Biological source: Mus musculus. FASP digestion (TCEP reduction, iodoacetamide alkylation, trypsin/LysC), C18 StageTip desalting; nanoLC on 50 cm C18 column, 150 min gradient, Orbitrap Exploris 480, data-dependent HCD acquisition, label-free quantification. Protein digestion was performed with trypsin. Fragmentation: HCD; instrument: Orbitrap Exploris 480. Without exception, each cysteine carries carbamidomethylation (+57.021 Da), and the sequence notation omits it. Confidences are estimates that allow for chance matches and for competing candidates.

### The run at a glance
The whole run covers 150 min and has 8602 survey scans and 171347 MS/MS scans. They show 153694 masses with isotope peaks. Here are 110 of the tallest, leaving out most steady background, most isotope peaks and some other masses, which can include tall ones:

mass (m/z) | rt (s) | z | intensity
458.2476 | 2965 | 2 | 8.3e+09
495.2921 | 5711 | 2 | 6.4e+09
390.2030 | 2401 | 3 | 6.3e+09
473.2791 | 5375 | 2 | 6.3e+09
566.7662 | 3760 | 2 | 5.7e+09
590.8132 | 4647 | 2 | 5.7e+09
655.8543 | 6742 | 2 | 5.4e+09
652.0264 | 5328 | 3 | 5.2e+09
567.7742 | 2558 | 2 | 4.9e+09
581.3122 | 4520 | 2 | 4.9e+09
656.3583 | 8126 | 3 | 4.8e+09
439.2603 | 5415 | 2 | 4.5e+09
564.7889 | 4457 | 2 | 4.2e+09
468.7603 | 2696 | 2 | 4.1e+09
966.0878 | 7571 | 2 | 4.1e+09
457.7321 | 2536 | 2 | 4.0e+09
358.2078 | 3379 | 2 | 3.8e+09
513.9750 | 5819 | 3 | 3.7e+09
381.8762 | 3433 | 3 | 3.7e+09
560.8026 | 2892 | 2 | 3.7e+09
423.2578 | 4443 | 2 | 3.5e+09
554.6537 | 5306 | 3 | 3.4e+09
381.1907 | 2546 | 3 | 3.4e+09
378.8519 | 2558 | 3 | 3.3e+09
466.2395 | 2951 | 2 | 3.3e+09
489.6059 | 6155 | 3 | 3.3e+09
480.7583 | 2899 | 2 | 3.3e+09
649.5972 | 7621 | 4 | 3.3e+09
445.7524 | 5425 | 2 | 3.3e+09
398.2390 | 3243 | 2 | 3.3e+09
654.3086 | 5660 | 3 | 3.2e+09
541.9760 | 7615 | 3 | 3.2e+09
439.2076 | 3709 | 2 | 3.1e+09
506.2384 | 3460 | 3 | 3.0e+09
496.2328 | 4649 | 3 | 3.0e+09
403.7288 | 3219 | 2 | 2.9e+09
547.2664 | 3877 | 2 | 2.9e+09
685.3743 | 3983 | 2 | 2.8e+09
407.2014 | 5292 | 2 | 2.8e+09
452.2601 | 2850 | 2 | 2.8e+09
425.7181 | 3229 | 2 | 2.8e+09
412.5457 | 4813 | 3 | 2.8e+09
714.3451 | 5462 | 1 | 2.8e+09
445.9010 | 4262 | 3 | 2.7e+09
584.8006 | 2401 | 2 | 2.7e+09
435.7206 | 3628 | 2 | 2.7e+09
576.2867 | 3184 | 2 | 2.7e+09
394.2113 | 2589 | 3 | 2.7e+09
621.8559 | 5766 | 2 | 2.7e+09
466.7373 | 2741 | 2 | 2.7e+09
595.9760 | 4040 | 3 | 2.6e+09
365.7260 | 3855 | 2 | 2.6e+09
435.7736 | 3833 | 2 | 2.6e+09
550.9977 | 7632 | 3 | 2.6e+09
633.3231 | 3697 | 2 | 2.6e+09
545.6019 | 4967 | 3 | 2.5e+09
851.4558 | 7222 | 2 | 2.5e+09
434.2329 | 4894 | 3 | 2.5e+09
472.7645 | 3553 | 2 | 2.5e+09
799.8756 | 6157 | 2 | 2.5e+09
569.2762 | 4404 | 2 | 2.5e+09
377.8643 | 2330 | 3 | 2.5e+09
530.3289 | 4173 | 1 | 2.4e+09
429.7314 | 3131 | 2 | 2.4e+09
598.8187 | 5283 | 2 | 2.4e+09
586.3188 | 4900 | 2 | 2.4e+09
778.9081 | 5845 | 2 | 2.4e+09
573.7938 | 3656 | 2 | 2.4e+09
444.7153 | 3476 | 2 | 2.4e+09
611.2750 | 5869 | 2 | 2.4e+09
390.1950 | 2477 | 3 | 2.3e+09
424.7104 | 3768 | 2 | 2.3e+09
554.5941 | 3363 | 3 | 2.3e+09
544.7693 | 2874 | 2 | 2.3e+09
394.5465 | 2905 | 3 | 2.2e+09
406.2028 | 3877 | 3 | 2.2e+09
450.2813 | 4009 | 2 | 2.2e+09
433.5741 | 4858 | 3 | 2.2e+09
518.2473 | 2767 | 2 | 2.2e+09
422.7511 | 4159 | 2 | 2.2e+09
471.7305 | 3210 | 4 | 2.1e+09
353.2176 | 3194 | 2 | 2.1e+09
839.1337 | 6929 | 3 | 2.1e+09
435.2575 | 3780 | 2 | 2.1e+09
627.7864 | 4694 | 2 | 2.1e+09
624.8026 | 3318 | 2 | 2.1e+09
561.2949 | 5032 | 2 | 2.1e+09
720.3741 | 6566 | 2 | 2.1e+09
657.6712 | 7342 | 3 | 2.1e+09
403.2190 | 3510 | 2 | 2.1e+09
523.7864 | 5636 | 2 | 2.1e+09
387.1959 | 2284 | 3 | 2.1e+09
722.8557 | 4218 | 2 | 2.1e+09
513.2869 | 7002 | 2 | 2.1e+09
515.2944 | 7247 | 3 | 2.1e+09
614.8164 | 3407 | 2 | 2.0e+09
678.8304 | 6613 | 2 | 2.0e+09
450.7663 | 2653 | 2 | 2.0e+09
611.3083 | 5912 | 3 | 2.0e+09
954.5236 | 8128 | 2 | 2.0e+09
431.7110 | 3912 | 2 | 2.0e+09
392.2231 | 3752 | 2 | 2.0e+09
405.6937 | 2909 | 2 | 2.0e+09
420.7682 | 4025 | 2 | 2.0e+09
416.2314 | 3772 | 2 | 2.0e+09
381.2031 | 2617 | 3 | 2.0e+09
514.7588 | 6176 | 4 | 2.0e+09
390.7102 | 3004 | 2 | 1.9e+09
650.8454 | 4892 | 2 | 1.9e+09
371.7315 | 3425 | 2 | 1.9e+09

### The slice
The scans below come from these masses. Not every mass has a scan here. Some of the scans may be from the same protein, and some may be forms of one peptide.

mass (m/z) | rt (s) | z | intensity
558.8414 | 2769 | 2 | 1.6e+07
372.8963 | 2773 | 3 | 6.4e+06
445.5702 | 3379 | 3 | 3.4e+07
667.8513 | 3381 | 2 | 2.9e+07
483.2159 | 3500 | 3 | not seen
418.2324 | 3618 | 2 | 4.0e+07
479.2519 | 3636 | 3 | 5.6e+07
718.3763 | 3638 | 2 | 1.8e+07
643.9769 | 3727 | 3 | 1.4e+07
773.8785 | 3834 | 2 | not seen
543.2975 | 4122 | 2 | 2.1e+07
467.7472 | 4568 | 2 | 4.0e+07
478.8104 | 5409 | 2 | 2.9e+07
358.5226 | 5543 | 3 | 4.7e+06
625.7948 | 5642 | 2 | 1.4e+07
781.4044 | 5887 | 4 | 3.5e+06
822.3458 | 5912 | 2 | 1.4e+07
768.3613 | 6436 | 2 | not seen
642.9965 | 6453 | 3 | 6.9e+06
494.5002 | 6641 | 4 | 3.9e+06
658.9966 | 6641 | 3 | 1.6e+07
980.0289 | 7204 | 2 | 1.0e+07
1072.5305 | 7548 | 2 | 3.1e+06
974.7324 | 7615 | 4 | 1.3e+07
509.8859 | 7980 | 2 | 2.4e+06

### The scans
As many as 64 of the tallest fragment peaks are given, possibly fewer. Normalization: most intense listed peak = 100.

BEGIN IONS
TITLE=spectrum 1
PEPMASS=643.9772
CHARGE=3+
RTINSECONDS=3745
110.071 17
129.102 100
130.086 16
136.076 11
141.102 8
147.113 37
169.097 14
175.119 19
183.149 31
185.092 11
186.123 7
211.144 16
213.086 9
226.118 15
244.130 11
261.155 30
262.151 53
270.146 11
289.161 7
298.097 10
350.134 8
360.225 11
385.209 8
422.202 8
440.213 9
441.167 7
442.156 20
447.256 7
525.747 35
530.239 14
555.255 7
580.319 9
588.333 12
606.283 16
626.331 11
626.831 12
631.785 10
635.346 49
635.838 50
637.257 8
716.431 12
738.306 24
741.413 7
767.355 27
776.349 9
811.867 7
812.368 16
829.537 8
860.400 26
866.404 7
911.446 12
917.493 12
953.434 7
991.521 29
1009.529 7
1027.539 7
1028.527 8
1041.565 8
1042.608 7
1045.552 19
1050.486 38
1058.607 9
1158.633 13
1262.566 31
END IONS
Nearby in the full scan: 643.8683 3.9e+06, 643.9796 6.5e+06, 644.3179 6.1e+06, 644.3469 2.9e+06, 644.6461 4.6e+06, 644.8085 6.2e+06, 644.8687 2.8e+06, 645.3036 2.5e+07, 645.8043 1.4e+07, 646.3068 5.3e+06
Best match: LPPATSTPDPSKTEMDSR, 0.99
Peak identities:
175.119 → y1
262.151 → y2
637.257 → y5
738.306 → y6
866.404 → y7
953.434 → y8
1050.486 → y9
525.747 → y9++
1262.566 → y11
631.785 → y11++
776.349 → y14++
811.867 → y15++
860.400 → y16++
606.283 → y17+++
211.144 → b2
183.149 → a2
270.146 → int. PAT

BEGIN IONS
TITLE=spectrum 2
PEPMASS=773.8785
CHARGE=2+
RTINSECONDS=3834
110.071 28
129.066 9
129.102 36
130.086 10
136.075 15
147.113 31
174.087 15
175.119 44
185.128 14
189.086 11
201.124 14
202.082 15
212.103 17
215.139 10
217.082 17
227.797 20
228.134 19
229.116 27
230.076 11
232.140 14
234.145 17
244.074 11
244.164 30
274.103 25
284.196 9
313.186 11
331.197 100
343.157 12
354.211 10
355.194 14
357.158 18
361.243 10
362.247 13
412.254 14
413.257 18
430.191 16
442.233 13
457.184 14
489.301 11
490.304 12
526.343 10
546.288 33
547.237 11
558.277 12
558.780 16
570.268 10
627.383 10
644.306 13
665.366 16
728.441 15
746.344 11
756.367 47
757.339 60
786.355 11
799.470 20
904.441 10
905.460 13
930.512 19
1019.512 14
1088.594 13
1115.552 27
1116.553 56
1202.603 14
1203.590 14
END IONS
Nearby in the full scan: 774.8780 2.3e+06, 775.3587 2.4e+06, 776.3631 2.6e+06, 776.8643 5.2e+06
Best match: SEGANGTMATAAIQPK, 0.99
Peak identities:
147.113 → y1
244.164 → y2
627.383 → y6
728.441 → y7
799.470 → y8
930.512 → y9
1088.594 → y11
1202.603 → y12
217.082 → b2
274.103 → b3
129.102 → y1-H2O
130.086 → y1-NH3
354.211 → y3-H2O
355.194 → y3-NH3
189.086 → a2
Probably mixed in: LDNSPNMNISQPSK/2 at m/z 772.87, with y2 234.145, y3 331.197, b4 430.191, y5 546.288, y10 1115.552

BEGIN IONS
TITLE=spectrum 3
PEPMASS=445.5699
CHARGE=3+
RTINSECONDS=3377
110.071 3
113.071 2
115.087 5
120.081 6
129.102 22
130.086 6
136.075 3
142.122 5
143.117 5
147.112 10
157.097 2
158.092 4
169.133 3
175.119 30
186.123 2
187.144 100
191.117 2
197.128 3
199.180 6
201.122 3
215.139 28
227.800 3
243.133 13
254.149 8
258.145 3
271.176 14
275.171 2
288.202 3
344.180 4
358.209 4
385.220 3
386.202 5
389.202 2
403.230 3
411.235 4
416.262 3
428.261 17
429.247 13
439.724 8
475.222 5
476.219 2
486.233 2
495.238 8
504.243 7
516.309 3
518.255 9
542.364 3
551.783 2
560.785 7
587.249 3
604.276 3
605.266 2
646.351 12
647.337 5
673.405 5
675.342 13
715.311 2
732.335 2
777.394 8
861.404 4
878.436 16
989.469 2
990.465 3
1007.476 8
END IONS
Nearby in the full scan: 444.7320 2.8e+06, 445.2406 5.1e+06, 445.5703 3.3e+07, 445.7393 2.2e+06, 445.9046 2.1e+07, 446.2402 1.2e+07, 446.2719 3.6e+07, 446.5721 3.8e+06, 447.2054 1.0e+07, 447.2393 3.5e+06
Best match: TIIETMKDQQK, 0.99
Peak identities:
147.112 → y1
275.171 → y2
403.230 → y3
518.255 → y4
646.351 → y5
777.394 → y6
389.202 → y6++
878.436 → y7
439.724 → y7++
1007.476 → y8
504.243 → y8++
560.785 → y9++
215.139 → b2
129.102 → y1-H2O
130.086 → y1-NH3
258.145 → y2-NH3
385.220 → y3-H2O
386.202 → y3-NH3
861.404 → y7-NH3
989.469 → y8-H2O
495.238 → y8-H2O++
551.783 → y9-H2O++
197.128 → b2-H2O
187.144 → a2
243.133 → int. IE
344.180 → int. IET
475.222 → int. IETM
476.219 → int. TMKD
990.465 → y8-H2O 13C

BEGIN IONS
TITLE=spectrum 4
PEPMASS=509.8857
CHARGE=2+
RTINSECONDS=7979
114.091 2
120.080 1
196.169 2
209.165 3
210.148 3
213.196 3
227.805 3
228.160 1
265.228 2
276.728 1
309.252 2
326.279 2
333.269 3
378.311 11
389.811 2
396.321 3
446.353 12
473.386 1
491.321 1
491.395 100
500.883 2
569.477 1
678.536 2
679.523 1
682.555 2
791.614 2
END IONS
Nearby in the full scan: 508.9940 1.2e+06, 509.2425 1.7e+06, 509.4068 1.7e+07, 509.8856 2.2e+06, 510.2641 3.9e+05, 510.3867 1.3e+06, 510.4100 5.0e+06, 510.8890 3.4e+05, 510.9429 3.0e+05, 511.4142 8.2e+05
Best match: unidentified

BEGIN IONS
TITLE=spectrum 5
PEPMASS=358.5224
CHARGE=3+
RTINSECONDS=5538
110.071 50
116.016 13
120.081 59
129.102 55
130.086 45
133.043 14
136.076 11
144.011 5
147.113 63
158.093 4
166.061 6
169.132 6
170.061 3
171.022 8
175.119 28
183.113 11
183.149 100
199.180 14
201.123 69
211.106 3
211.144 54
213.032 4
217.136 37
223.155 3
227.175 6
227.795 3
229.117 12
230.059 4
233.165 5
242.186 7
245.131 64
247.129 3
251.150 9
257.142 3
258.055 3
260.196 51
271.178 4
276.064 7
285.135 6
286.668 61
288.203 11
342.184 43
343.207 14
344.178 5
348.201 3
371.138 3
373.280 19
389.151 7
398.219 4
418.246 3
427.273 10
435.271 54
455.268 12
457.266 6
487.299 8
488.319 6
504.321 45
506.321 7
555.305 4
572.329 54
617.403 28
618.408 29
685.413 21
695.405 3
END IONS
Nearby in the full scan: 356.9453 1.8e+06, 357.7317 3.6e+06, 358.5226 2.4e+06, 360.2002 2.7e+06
Best match: CDIIHFLR, 0.99
Peak identities:
175.119 → y1
288.203 → y2
435.271 → y3
572.329 → y4
286.668 → y4++
685.413 → y5
343.207 → y5++
457.266 → y7++
276.064 → b2
389.151 → b3
158.093 → y1-NH3
271.178 → y2-NH3
418.246 → y3-NH3
555.305 → y4-NH3
258.055 → b2-H2O
371.138 → b3-H2O
133.043 → a1
398.219 → int. IHF
110.071 → Imm-H
120.081 → Imm-F

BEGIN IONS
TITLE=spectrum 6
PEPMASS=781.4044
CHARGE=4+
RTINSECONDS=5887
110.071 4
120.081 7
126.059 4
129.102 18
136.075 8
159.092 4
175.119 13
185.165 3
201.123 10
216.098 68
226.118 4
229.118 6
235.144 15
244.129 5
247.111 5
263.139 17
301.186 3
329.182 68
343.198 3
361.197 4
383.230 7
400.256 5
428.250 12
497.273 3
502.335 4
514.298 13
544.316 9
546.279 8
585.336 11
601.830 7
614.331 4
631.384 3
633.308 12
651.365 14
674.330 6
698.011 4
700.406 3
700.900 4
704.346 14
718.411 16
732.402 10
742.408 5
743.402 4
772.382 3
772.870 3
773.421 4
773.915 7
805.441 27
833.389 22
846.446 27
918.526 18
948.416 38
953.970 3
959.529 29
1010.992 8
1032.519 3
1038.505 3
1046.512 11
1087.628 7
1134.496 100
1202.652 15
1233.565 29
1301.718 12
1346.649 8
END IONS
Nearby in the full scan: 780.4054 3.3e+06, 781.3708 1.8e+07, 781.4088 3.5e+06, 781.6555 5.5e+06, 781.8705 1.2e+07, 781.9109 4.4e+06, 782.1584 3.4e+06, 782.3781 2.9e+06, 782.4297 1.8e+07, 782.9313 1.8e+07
Best match: DLLSNKAPEKPMHDVSSGNALLSSETILR, 0.90
Peak identities:
175.119 → y1
502.335 → y4
631.384 → y5
718.411 → y6
805.441 → y7
918.526 → y8
229.118 → b2
742.408 → b7
953.970 → b18++
1010.992 → b19++
674.330 → b19+++
1046.512 → b20++
698.011 → b20+++
700.406 → y6-H2O
201.123 → a2
110.071 → Imm-H
Probably mixed in: TNLVWDEASGQWR/2 at m/z 781.37, with b2 216.098, b3 329.182, y2 361.197, b4 428.250, y4 546.279, b5 614.331, y5 633.308, y6 704.346, y7 833.389, y8 948.416, y9 1134.496, y10 1233.565, y11 1346.649

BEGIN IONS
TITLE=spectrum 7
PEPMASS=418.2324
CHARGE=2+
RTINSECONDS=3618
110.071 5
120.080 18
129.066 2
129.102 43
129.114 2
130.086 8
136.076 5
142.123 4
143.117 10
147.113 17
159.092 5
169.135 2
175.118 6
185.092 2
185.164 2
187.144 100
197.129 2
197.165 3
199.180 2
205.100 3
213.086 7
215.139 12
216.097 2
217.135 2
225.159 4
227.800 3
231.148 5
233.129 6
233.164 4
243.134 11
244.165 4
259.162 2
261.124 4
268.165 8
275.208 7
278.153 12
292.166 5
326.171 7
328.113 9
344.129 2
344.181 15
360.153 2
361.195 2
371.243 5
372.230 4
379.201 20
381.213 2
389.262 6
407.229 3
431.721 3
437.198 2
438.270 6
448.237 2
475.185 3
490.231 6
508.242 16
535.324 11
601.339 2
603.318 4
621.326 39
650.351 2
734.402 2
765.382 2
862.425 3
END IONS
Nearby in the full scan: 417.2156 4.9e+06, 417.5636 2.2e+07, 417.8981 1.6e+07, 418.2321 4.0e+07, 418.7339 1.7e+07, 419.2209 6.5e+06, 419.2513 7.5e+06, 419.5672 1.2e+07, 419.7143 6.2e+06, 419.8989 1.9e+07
Against scan 3, this peptide measures about 499.24 Da lighter. Shared peaks include scan 3's b2 and y1. Shifted by that mass: that scan's y6 to 278.153 (y2 here), y7 to 379.201 (y3 here), y8 to 508.242 (y4 here).
Best match: TIIETMK, 0.99
Peak identities:
147.113 → y1
278.153 → y2
379.201 → y3
508.242 → y4
621.326 → y5
215.139 → b2
129.102 → y1-H2O
130.086 → y1-NH3
261.124 → y2-NH3
490.231 → y4-H2O
603.318 → y5-H2O
197.129 → b2-H2O
187.144 → a2
243.134 → int. IE
326.171 → int. IET-H2O
344.181 → int. IET
Probably mixed in: KLFPDDPYKK/3 at m/z 417.56, with y2 275.208, y3 438.270, y4 535.324, y5 650.351, y6 765.382, y7 862.425

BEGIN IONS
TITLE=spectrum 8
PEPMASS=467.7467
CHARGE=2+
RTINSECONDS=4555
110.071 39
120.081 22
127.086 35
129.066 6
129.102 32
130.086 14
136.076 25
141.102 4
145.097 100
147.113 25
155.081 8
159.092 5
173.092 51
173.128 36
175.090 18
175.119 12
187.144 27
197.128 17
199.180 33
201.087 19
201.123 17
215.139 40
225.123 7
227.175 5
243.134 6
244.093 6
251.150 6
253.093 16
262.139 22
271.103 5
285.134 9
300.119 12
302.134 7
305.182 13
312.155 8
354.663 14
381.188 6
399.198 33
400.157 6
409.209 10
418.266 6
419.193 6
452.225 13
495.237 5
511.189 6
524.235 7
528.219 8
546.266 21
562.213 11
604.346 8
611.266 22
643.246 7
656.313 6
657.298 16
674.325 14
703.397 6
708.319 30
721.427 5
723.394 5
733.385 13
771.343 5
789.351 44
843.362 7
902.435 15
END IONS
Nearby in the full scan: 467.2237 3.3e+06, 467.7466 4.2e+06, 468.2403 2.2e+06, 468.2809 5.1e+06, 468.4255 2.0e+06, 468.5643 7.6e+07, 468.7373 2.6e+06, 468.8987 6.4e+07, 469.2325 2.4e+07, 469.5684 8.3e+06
Best match: LLPSDFDK, 0.99
Peak identities:
147.113 → y1
262.139 → y2
409.209 → y3
524.235 → y4
611.266 → y5
708.319 → y6
354.663 → y6++
227.175 → b2
129.102 → y1-H2O
130.086 → y1-NH3
199.180 → a2
120.081 → Imm-F
Probably mixed in: TAELSLDQFHDK/3 at m/z 468.56, with b2 173.092, b3 302.134, y3 399.198, y4 546.266, y5 674.325, y6 789.351, y7 902.435

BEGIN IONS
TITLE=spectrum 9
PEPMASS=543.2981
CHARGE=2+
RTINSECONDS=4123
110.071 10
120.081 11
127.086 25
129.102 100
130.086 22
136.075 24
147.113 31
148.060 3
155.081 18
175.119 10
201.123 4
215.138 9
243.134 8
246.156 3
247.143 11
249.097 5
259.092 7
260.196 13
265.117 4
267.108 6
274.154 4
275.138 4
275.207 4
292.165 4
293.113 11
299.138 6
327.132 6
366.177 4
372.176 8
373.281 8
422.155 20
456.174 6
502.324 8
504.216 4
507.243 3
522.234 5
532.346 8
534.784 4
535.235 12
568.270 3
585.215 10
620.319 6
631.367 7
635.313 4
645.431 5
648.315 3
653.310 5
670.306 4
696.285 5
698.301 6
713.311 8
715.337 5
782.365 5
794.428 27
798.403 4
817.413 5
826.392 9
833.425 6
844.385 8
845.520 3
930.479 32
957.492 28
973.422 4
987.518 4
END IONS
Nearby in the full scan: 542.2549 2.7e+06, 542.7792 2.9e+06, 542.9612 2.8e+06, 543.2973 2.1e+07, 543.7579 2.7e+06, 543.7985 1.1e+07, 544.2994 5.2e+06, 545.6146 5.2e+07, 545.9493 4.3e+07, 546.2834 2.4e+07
Best match: KYYEELLK, 0.99
Peak identities:
147.113 → y1
260.196 → y2
373.281 → y3
502.324 → y4
631.367 → y5
794.428 → y6
957.492 → y7
292.165 → b2
713.311 → b5
826.392 → b6
129.102 → y1-H2O
130.086 → y1-NH3
274.154 → b2-H2O
275.138 → b2-NH3
696.285 → b5-NH3
798.403 → a6
534.784 → parent-NH3++
372.176 → int. EEL
422.155 → int. YEE
456.174 → int. YYE
535.235 → int. YEEL
585.215 → int. YYEE
136.075 → Imm-Y

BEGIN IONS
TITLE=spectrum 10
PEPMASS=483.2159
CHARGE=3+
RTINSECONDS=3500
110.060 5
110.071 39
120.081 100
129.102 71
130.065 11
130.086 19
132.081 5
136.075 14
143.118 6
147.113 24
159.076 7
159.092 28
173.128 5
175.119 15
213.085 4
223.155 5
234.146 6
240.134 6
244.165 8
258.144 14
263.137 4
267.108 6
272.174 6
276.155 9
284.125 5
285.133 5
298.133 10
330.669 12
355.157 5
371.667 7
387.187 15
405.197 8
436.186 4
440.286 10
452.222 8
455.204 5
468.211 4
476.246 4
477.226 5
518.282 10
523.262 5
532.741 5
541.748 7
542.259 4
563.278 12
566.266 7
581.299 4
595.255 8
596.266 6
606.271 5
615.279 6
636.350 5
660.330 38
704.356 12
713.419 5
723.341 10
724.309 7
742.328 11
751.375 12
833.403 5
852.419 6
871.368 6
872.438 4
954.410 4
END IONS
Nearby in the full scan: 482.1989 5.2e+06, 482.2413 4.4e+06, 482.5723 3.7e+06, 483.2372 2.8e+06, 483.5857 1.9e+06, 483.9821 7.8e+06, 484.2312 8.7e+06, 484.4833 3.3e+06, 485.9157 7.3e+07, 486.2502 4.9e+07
Best match: SLHDDQWNYNR, 0.90
Peak identities:
175.119 → y1
452.222 → y3
566.266 → y4
173.128 → a2
110.071 → Imm-H
136.075 → Imm-Y
159.092 → Imm-W
Probably mixed in: FHRDADETKEWIEEK/4 at m/z 483.98, with y1 147.113, y2 276.155, b2 285.133, y3 405.197, y4 518.282, b6 742.328, y6 833.403, b7 871.368

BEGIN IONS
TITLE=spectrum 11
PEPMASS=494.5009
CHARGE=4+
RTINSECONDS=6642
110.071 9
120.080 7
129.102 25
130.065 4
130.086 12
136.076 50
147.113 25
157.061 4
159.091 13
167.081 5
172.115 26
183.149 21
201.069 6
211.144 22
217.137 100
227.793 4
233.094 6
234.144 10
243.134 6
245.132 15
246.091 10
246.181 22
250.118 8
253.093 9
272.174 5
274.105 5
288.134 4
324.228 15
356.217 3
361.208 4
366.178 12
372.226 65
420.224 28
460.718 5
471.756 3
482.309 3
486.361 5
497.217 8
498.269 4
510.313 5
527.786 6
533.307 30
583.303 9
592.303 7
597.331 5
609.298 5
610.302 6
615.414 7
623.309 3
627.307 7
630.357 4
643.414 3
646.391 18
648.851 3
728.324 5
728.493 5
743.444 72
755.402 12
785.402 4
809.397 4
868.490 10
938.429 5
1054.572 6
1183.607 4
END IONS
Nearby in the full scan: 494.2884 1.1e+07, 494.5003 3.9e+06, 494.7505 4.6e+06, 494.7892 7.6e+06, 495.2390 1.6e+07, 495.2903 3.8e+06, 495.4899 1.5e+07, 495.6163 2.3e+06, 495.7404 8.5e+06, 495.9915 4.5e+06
Best match: DHLMLYPYHLSDIMVK, 0.90
Peak identities:
147.113 → y1
246.181 → y2
471.756 → y8++
253.093 → b2
366.178 → b3
497.217 → b4
610.302 → b5
129.102 → y1-H2O
130.086 → y1-NH3
110.071 → Imm-H
136.076 → Imm-Y
Probably mixed in: MNYSDAIEWLKEHDVK/4 at m/z 495.24, with b2 246.091, y3 361.208, y4 498.269, y5 627.307, y6 755.402, y7 868.490, y8 1054.572, y9 1183.607

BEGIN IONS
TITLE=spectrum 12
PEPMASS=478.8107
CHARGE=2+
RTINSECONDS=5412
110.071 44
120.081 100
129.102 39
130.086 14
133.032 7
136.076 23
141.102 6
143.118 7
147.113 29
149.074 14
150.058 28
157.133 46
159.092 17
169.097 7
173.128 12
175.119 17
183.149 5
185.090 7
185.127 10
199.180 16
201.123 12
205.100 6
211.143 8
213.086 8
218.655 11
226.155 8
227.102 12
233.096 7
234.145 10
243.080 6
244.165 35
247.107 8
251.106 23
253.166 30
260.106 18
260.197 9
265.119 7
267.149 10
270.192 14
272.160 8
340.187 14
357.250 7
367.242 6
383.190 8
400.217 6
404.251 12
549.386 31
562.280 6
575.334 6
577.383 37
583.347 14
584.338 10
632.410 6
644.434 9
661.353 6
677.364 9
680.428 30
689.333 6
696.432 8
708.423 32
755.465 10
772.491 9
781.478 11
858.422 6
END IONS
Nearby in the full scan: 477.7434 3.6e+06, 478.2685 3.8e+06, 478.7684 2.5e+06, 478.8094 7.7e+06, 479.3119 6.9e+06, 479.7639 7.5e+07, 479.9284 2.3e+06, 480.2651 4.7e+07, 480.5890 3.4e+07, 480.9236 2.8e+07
Best match: AIQSLALLK, 0.99
Peak identities:
147.113 → y1
260.197 → y2
644.434 → y6
772.491 → y7
185.127 → b2
400.217 → b4
584.338 → b6
129.102 → y1-H2O
130.086 → y1-NH3
755.465 → y7-NH3
383.190 → b4-NH3
157.133 → a2

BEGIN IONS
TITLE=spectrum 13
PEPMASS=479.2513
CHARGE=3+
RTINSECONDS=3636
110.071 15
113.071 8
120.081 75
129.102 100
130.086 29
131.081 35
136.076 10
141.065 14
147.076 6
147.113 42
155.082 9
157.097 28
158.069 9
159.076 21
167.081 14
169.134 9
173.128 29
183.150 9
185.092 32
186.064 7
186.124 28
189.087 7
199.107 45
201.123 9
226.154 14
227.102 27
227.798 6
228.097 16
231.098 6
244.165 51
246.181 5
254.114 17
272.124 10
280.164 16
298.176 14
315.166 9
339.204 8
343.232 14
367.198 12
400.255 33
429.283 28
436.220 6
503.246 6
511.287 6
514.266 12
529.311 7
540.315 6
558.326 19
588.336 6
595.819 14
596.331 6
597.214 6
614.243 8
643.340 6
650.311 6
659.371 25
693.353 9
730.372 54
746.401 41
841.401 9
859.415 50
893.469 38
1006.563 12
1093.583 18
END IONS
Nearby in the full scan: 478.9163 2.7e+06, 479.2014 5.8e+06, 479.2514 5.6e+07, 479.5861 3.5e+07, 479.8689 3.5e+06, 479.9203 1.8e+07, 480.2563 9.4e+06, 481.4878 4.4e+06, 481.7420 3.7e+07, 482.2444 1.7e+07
Best match: ASSPSLFSTEGKPK, 0.99
Peak identities:
147.113 → y1
244.165 → y2
429.283 → y4
558.326 → y5
659.371 → y6
746.401 → y7
893.469 → y8
1006.563 → y9
1093.583 → y10
595.819 → y11++
159.076 → b2
129.102 → y1-H2O
130.086 → y1-NH3
226.154 → y2-H2O
540.315 → y5-H2O
141.065 → b2-H2O
228.097 → b3-H2O
131.081 → a2
254.114 → int. SSP-H2O
272.124 → int. SSP
280.164 → int. PSL-H2O
298.176 → int. PSL
315.166 → int. EGK
120.081 → Imm-F

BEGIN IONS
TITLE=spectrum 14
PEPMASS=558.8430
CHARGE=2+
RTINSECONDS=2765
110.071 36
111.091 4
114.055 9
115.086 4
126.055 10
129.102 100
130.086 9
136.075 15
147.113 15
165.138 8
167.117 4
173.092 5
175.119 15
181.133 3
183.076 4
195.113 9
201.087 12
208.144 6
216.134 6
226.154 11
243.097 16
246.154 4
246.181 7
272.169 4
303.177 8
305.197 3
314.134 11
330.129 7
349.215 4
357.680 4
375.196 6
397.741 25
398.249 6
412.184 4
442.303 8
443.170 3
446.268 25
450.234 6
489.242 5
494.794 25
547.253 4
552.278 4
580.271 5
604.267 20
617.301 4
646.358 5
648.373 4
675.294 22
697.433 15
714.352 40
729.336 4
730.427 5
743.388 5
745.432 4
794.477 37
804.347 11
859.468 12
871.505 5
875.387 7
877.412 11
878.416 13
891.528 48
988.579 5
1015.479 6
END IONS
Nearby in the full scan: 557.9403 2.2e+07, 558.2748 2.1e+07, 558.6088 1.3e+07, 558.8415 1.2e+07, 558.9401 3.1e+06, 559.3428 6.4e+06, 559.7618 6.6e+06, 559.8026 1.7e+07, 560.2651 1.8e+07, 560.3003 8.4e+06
Best match: KPPPPSAPVVK, 0.99
Peak identities:
147.113 → y1
246.181 → y2
442.303 → y4
349.215 → y7++
794.477 → y8
397.741 → y8++
891.528 → y9
446.268 → y9++
988.579 → y10
494.794 → y10++
226.154 → b2
871.505 → b9
129.102 → y1-H2O
130.086 → y1-NH3
208.144 → b2-H2O
305.197 → b3-H2O
450.234 → int. PPPSA

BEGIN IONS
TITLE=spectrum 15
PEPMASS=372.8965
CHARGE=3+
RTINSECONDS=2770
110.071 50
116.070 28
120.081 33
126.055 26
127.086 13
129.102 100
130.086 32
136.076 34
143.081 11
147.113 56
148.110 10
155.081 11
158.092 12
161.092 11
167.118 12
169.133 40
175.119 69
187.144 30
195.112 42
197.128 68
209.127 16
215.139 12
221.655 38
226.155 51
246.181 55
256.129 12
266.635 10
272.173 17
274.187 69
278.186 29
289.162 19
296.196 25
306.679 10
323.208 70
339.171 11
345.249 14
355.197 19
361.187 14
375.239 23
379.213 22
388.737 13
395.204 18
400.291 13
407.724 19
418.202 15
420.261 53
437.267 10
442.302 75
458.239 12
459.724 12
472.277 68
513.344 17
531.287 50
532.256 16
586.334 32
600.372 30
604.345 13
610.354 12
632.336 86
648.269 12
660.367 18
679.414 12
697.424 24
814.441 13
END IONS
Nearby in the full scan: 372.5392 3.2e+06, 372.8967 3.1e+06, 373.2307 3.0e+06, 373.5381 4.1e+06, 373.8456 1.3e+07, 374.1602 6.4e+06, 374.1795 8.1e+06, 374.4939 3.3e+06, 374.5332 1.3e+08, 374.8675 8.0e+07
The same neutral mass as scan 14, in a different charge state and at about the same time. The peaks in common include scan 14's b2, y1, y2 and y4.
Best match: KPPPPSAPVVK, 0.99
Peak identities:
147.113 → y1
246.181 → y2
345.249 → y3
442.302 → y4
221.655 → y4++
513.344 → y5
600.372 → y6
697.424 → y7
226.155 → b2
323.208 → b3
420.261 → b4
604.345 → b6
129.102 → y1-H2O
130.086 → y1-NH3
679.414 → y7-H2O
388.737 → y8-H2O++
437.267 → y9-H2O++
209.127 → b2-NH3
586.334 → b6-H2O
256.129 → int. PSA
296.196 → int. PVV
355.197 → int. SAPV

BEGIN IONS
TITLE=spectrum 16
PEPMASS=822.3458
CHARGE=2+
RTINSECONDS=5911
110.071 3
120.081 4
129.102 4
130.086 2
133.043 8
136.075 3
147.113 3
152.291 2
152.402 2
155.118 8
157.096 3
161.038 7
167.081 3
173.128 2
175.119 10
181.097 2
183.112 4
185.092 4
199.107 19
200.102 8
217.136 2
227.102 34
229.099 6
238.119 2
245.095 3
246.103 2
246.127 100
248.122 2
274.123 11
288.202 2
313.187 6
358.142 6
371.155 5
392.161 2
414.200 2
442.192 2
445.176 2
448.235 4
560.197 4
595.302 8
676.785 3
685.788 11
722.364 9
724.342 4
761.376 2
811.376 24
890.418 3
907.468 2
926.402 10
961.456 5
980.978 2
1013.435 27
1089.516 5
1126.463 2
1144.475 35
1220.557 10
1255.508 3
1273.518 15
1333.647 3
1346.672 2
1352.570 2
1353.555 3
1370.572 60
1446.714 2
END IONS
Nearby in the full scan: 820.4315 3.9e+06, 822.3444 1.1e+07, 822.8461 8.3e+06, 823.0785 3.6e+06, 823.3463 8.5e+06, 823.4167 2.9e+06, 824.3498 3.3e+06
Best match: CIPEMSDSEFCIR, 0.99
Peak identities:
175.119 → y1
288.202 → y2
448.235 → y3
595.302 → y4
724.342 → y5
811.376 → y6
926.402 → y7
1013.435 → y8
1144.475 → y9
1273.518 → y10
1370.572 → y11
685.788 → y11++
274.123 → b2
1126.463 → y9-H2O
1255.508 → y10-H2O
1352.570 → y11-H2O
1353.555 → y11-NH3
676.785 → y11-H2O++
133.043 → a1
246.127 → a2
199.107 → int. PE-CO
227.102 → int. PE
358.142 → int. PEM
445.176 → int. PEMS
120.081 → Imm-F

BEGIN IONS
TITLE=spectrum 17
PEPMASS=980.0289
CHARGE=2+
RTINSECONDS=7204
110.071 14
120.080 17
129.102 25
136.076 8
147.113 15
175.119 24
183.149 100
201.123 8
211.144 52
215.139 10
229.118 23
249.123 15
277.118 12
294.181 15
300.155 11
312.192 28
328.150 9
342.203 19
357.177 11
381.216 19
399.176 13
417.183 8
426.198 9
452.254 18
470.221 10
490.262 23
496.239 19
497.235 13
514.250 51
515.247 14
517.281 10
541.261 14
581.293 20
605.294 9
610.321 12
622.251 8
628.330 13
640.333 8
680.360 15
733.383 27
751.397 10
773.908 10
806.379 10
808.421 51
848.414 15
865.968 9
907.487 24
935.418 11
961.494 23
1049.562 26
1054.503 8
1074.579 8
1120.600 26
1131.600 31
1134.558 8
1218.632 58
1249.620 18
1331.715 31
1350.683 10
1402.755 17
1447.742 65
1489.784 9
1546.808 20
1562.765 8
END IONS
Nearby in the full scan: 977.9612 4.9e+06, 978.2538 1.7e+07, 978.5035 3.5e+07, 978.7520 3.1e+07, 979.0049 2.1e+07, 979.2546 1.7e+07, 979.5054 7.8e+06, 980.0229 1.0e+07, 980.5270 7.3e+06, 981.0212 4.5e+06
Best match: IDLAGSALSGILDKDLSDR, 0.90
Peak identities:
175.119 → y1
490.262 → y4
605.294 → y5
733.383 → y6
848.414 → y7
961.494 → y8
1074.579 → y9
1131.600 → y10
1218.632 → y11
1331.715 → y12
1402.755 → y13
1489.784 → y14
1546.808 → y15
773.908 → y15++
865.968 → y17++
229.118 → b2
342.203 → b3
628.330 → b7
452.254 → b5-H2O
610.321 → b7-H2O
201.123 → a2
300.155 → int. DLA
357.177 → int. DLAG

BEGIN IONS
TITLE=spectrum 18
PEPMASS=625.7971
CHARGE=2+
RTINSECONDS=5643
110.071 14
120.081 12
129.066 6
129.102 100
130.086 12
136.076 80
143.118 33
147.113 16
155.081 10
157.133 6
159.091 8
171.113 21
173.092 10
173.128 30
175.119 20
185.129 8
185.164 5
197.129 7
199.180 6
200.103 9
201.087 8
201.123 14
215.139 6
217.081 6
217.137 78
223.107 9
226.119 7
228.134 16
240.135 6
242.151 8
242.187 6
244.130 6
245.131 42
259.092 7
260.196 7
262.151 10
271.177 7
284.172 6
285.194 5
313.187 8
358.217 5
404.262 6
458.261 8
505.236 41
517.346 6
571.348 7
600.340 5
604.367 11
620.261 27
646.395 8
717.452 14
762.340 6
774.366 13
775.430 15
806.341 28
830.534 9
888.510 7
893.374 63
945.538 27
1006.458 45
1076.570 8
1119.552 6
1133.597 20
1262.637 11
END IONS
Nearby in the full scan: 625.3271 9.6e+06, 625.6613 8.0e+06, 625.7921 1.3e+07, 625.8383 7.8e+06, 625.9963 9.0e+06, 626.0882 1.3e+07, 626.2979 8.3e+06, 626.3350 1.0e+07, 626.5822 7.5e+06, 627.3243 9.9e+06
Best match: MLLSWDGGESR, 0.99
Peak identities:
175.119 → y1
262.151 → y2
505.236 → y5
620.261 → y6
806.341 → y7
893.374 → y8
1006.458 → y9
245.131 → b2
358.217 → b3
217.137 → a2
159.091 → Imm-W

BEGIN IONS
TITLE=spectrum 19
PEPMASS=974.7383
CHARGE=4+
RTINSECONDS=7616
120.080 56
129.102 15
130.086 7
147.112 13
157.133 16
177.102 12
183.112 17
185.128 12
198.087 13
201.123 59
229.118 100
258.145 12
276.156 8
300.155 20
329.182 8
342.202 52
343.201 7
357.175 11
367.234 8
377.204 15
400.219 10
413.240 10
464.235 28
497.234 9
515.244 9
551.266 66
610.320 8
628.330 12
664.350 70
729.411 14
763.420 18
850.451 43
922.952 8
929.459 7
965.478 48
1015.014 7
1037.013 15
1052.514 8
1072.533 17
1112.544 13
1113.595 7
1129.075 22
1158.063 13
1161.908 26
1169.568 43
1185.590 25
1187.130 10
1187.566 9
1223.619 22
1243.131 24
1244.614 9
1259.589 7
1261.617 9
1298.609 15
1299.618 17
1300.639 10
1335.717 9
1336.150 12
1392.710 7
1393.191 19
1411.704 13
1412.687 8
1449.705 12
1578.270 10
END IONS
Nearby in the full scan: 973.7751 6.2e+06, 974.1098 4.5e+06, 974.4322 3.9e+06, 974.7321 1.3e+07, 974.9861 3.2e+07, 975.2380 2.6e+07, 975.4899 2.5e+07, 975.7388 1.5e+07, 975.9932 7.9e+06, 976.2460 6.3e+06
Relative to scan 17, the neutral mass is about 1936.88 Da heavier. The peaks in common include scan 17's b2, b3 and b7.
Best match: IDLAGSALSGILDKDLSDRSNDIDLEGFDSVISSTEK, 0.99
Peak identities:
147.112 → y1
276.156 → y2
377.204 → y3
464.235 → y4
551.266 → y5
664.350 → y6
763.420 → y7
850.451 → y8
965.478 → y9
1112.544 → y10
1169.568 → y11
1298.609 → y12
1411.704 → y13
1449.705 → y26++
1578.270 → y29++
1052.514 → y29+++
1161.908 → y33+++
1261.617 → y36+++
229.118 → b2
342.202 → b3
413.240 → b4
628.330 → b7
1129.075 → b22++
1243.131 → b24++
1392.710 → b27++
129.102 → y1-H2O
130.086 → y1-NH3
258.145 → y2-H2O
610.320 → b7-H2O
201.123 → a2
157.133 → int. LA-CO
185.128 → int. LA
300.155 → int. DLA
329.182 → int. LAGS
357.175 → int. DLAG
120.080 → Imm-F
1299.618 → y12 13C

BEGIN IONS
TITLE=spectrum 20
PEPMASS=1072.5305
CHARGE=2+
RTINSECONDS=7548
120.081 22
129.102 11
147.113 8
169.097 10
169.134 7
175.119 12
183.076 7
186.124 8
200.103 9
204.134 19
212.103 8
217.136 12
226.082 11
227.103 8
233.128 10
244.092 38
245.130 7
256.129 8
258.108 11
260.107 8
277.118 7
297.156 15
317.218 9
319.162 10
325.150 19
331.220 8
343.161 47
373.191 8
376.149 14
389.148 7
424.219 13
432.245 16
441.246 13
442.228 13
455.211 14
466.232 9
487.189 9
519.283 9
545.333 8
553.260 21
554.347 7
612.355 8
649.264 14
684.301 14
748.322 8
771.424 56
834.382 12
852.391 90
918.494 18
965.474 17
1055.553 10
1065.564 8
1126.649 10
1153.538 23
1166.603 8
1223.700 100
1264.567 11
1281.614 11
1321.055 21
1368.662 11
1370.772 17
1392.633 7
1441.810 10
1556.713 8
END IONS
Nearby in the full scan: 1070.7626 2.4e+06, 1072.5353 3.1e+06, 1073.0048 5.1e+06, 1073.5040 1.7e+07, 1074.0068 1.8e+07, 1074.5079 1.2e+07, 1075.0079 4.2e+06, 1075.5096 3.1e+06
Best match: SAEPASCAFPPEVLESLALR, 0.90
Peak identities:
175.119 → y1
1126.649 → y10
1223.700 → y11
612.355 → y11++
1370.772 → y12
1441.810 → y13
120.081 → Imm-F
Probably mixed in: IMQEFESDTFFPEIDLGK/2 at m/z 1073.51, with y1 147.113, y2 204.134, b2 245.130, y3 317.218, b3 373.191, y4 432.245, y5 545.333, y7 771.424, y8 918.494, y9 1065.564

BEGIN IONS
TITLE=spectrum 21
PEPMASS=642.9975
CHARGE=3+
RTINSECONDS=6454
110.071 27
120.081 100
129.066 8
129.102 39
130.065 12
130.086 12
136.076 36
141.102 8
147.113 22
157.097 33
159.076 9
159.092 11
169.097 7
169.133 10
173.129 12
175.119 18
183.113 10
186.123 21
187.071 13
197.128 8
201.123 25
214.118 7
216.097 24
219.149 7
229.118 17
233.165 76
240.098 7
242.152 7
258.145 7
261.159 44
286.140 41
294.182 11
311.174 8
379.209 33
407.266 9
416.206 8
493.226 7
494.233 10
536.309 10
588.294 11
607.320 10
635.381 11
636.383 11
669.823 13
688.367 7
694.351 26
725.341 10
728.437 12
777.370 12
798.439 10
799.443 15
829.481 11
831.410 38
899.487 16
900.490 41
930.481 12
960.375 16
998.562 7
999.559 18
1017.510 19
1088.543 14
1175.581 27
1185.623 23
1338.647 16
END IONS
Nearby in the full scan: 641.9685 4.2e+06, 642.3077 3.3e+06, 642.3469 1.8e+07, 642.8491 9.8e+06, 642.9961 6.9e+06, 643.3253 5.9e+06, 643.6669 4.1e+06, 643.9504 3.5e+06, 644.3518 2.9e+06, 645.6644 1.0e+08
Best match: LFLSQYSASVHSLDGFR, 0.99
Peak identities:
175.119 → y1
379.209 → y3
494.233 → y4
607.320 → y5
694.351 → y6
831.410 → y7
416.206 → y7++
930.481 → y8
1017.510 → y9
1088.543 → y10
1175.581 → y11
588.294 → y11++
1338.647 → y12
669.823 → y12++
777.370 → y14++
261.159 → b2
725.341 → y13-NH3++
233.165 → a2
159.076 → int. SA
173.129 → int. LS-CO
183.113 → int. LS-H2O
201.123 → int. LS
216.097 → int. SQ
229.118 → int. LD
258.145 → int. ASV
110.071 → Imm-H
120.081 → Imm-F
136.076 → Imm-Y
Probably mixed in: VGEVTYVELFK/2 at m/z 642.35, with y1 147.113, b2 157.097, b3 286.140, y2 294.182, y3 407.266, y4 536.309, y6 798.439, y7 899.487

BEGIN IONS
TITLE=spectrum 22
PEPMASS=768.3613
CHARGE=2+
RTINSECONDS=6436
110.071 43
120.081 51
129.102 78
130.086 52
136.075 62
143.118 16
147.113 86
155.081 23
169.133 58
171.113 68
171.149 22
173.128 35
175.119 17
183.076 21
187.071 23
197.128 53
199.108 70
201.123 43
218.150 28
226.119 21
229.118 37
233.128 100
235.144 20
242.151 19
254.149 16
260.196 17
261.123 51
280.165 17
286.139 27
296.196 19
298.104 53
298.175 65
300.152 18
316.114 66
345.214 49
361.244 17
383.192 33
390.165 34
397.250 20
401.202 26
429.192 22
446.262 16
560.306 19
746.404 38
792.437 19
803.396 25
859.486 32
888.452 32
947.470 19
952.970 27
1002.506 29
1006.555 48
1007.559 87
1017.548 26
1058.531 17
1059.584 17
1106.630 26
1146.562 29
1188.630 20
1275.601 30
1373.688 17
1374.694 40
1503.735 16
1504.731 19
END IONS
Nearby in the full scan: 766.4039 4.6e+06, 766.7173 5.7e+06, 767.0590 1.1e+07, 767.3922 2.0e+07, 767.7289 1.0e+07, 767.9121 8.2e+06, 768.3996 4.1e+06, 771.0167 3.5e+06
Best match: PYEAQNDDELTIK, 0.99
Peak identities:
147.113 → y1
260.196 → y2
361.244 → y3
947.470 → y8
1146.562 → y10
1275.601 → y11
261.123 → b2
390.165 → b3
129.102 → y1-H2O
130.086 → y1-NH3
233.128 → a2
136.075 → Imm-Y

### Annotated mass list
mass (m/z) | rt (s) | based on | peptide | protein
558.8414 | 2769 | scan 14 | KPPPPSAPVVK | Sh3kbp1
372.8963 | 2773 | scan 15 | KPPPPSAPVVK | Sh3kbp1
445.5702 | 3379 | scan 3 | TIIETMKDQQK | Sh3kbp1
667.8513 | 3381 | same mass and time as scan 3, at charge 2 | TIIETMKDQQK | Sh3kbp1
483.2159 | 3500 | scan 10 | SLHDDQWNYNR | Nxf3
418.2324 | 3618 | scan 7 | TIIETMK | Sh3kbp1
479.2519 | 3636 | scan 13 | ASSPSLFSTEGKPK | Sh3kbp1
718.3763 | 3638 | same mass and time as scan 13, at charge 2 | ASSPSLFSTEGKPK | Sh3kbp1
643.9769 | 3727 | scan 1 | LPPATSTPDPSKTEMDSR | Sh3kbp1
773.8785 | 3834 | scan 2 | SEGANGTMATAAIQPK | Sh3kbp1
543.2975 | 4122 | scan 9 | KYYEELLK | Fam91a1
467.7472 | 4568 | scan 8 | LLPSDFDK | Sh3kbp1
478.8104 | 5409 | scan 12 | AIQSLALLK | Nxf3
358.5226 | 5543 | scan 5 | CDIIHFLR | Nxf3
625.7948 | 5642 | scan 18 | MLLSWDGGESR | Fam91a1
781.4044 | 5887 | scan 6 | DLLSNKAPEKPMHDVSSGNALLSSETILR | Sh3kbp1
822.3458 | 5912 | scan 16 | CIPEMSDSEFCIR | Psmg2
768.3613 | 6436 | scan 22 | PYEAQNDDELTIK | Sh3kbp1
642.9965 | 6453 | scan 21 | LFLSQYSASVHSLDGFR | Fibp
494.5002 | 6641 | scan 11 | DHLMLYPYHLSDIMVK | Fam91a1
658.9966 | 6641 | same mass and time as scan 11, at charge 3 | DHLMLYPYHLSDIMVK | Fam91a1
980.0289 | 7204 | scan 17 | IDLAGSALSGILDKDLSDR | Sh3kbp1
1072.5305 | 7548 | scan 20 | SAEPASCAFPPEVLESLALR | Kti12
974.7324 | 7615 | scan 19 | IDLAGSALSGILDKDLSDRSNDIDLEGFDSVISSTEK | Sh3kbp1
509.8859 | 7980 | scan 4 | no label | -

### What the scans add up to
- Scans 1, 2, 3, 6, 7, 8, 13, 14, 15, 17, 19 and 22: 11 peptides of SH3 domain-containing kinase-binding protein 1 (Sh3kbp1, Q8R550). These scans cover residues 63-91, 237-252, 292-309, 321-333, 369-376, 383-393, 483-519, 629-642 and 665-675 of its 709 residues.
- Scans 5, 10 and 12: 3 peptides of Tip-associated protein (Nxf3, Q4ZGD9). These scans cover residues 392-399 and 517-536 of its 553 residues.
- Scans 9, 11 and 18: 3 peptides of Protein FAM91A1 (Fam91a1, Q3UVG3). These scans cover residues 62-69, 73-88 and 329-339 of its 837 residues.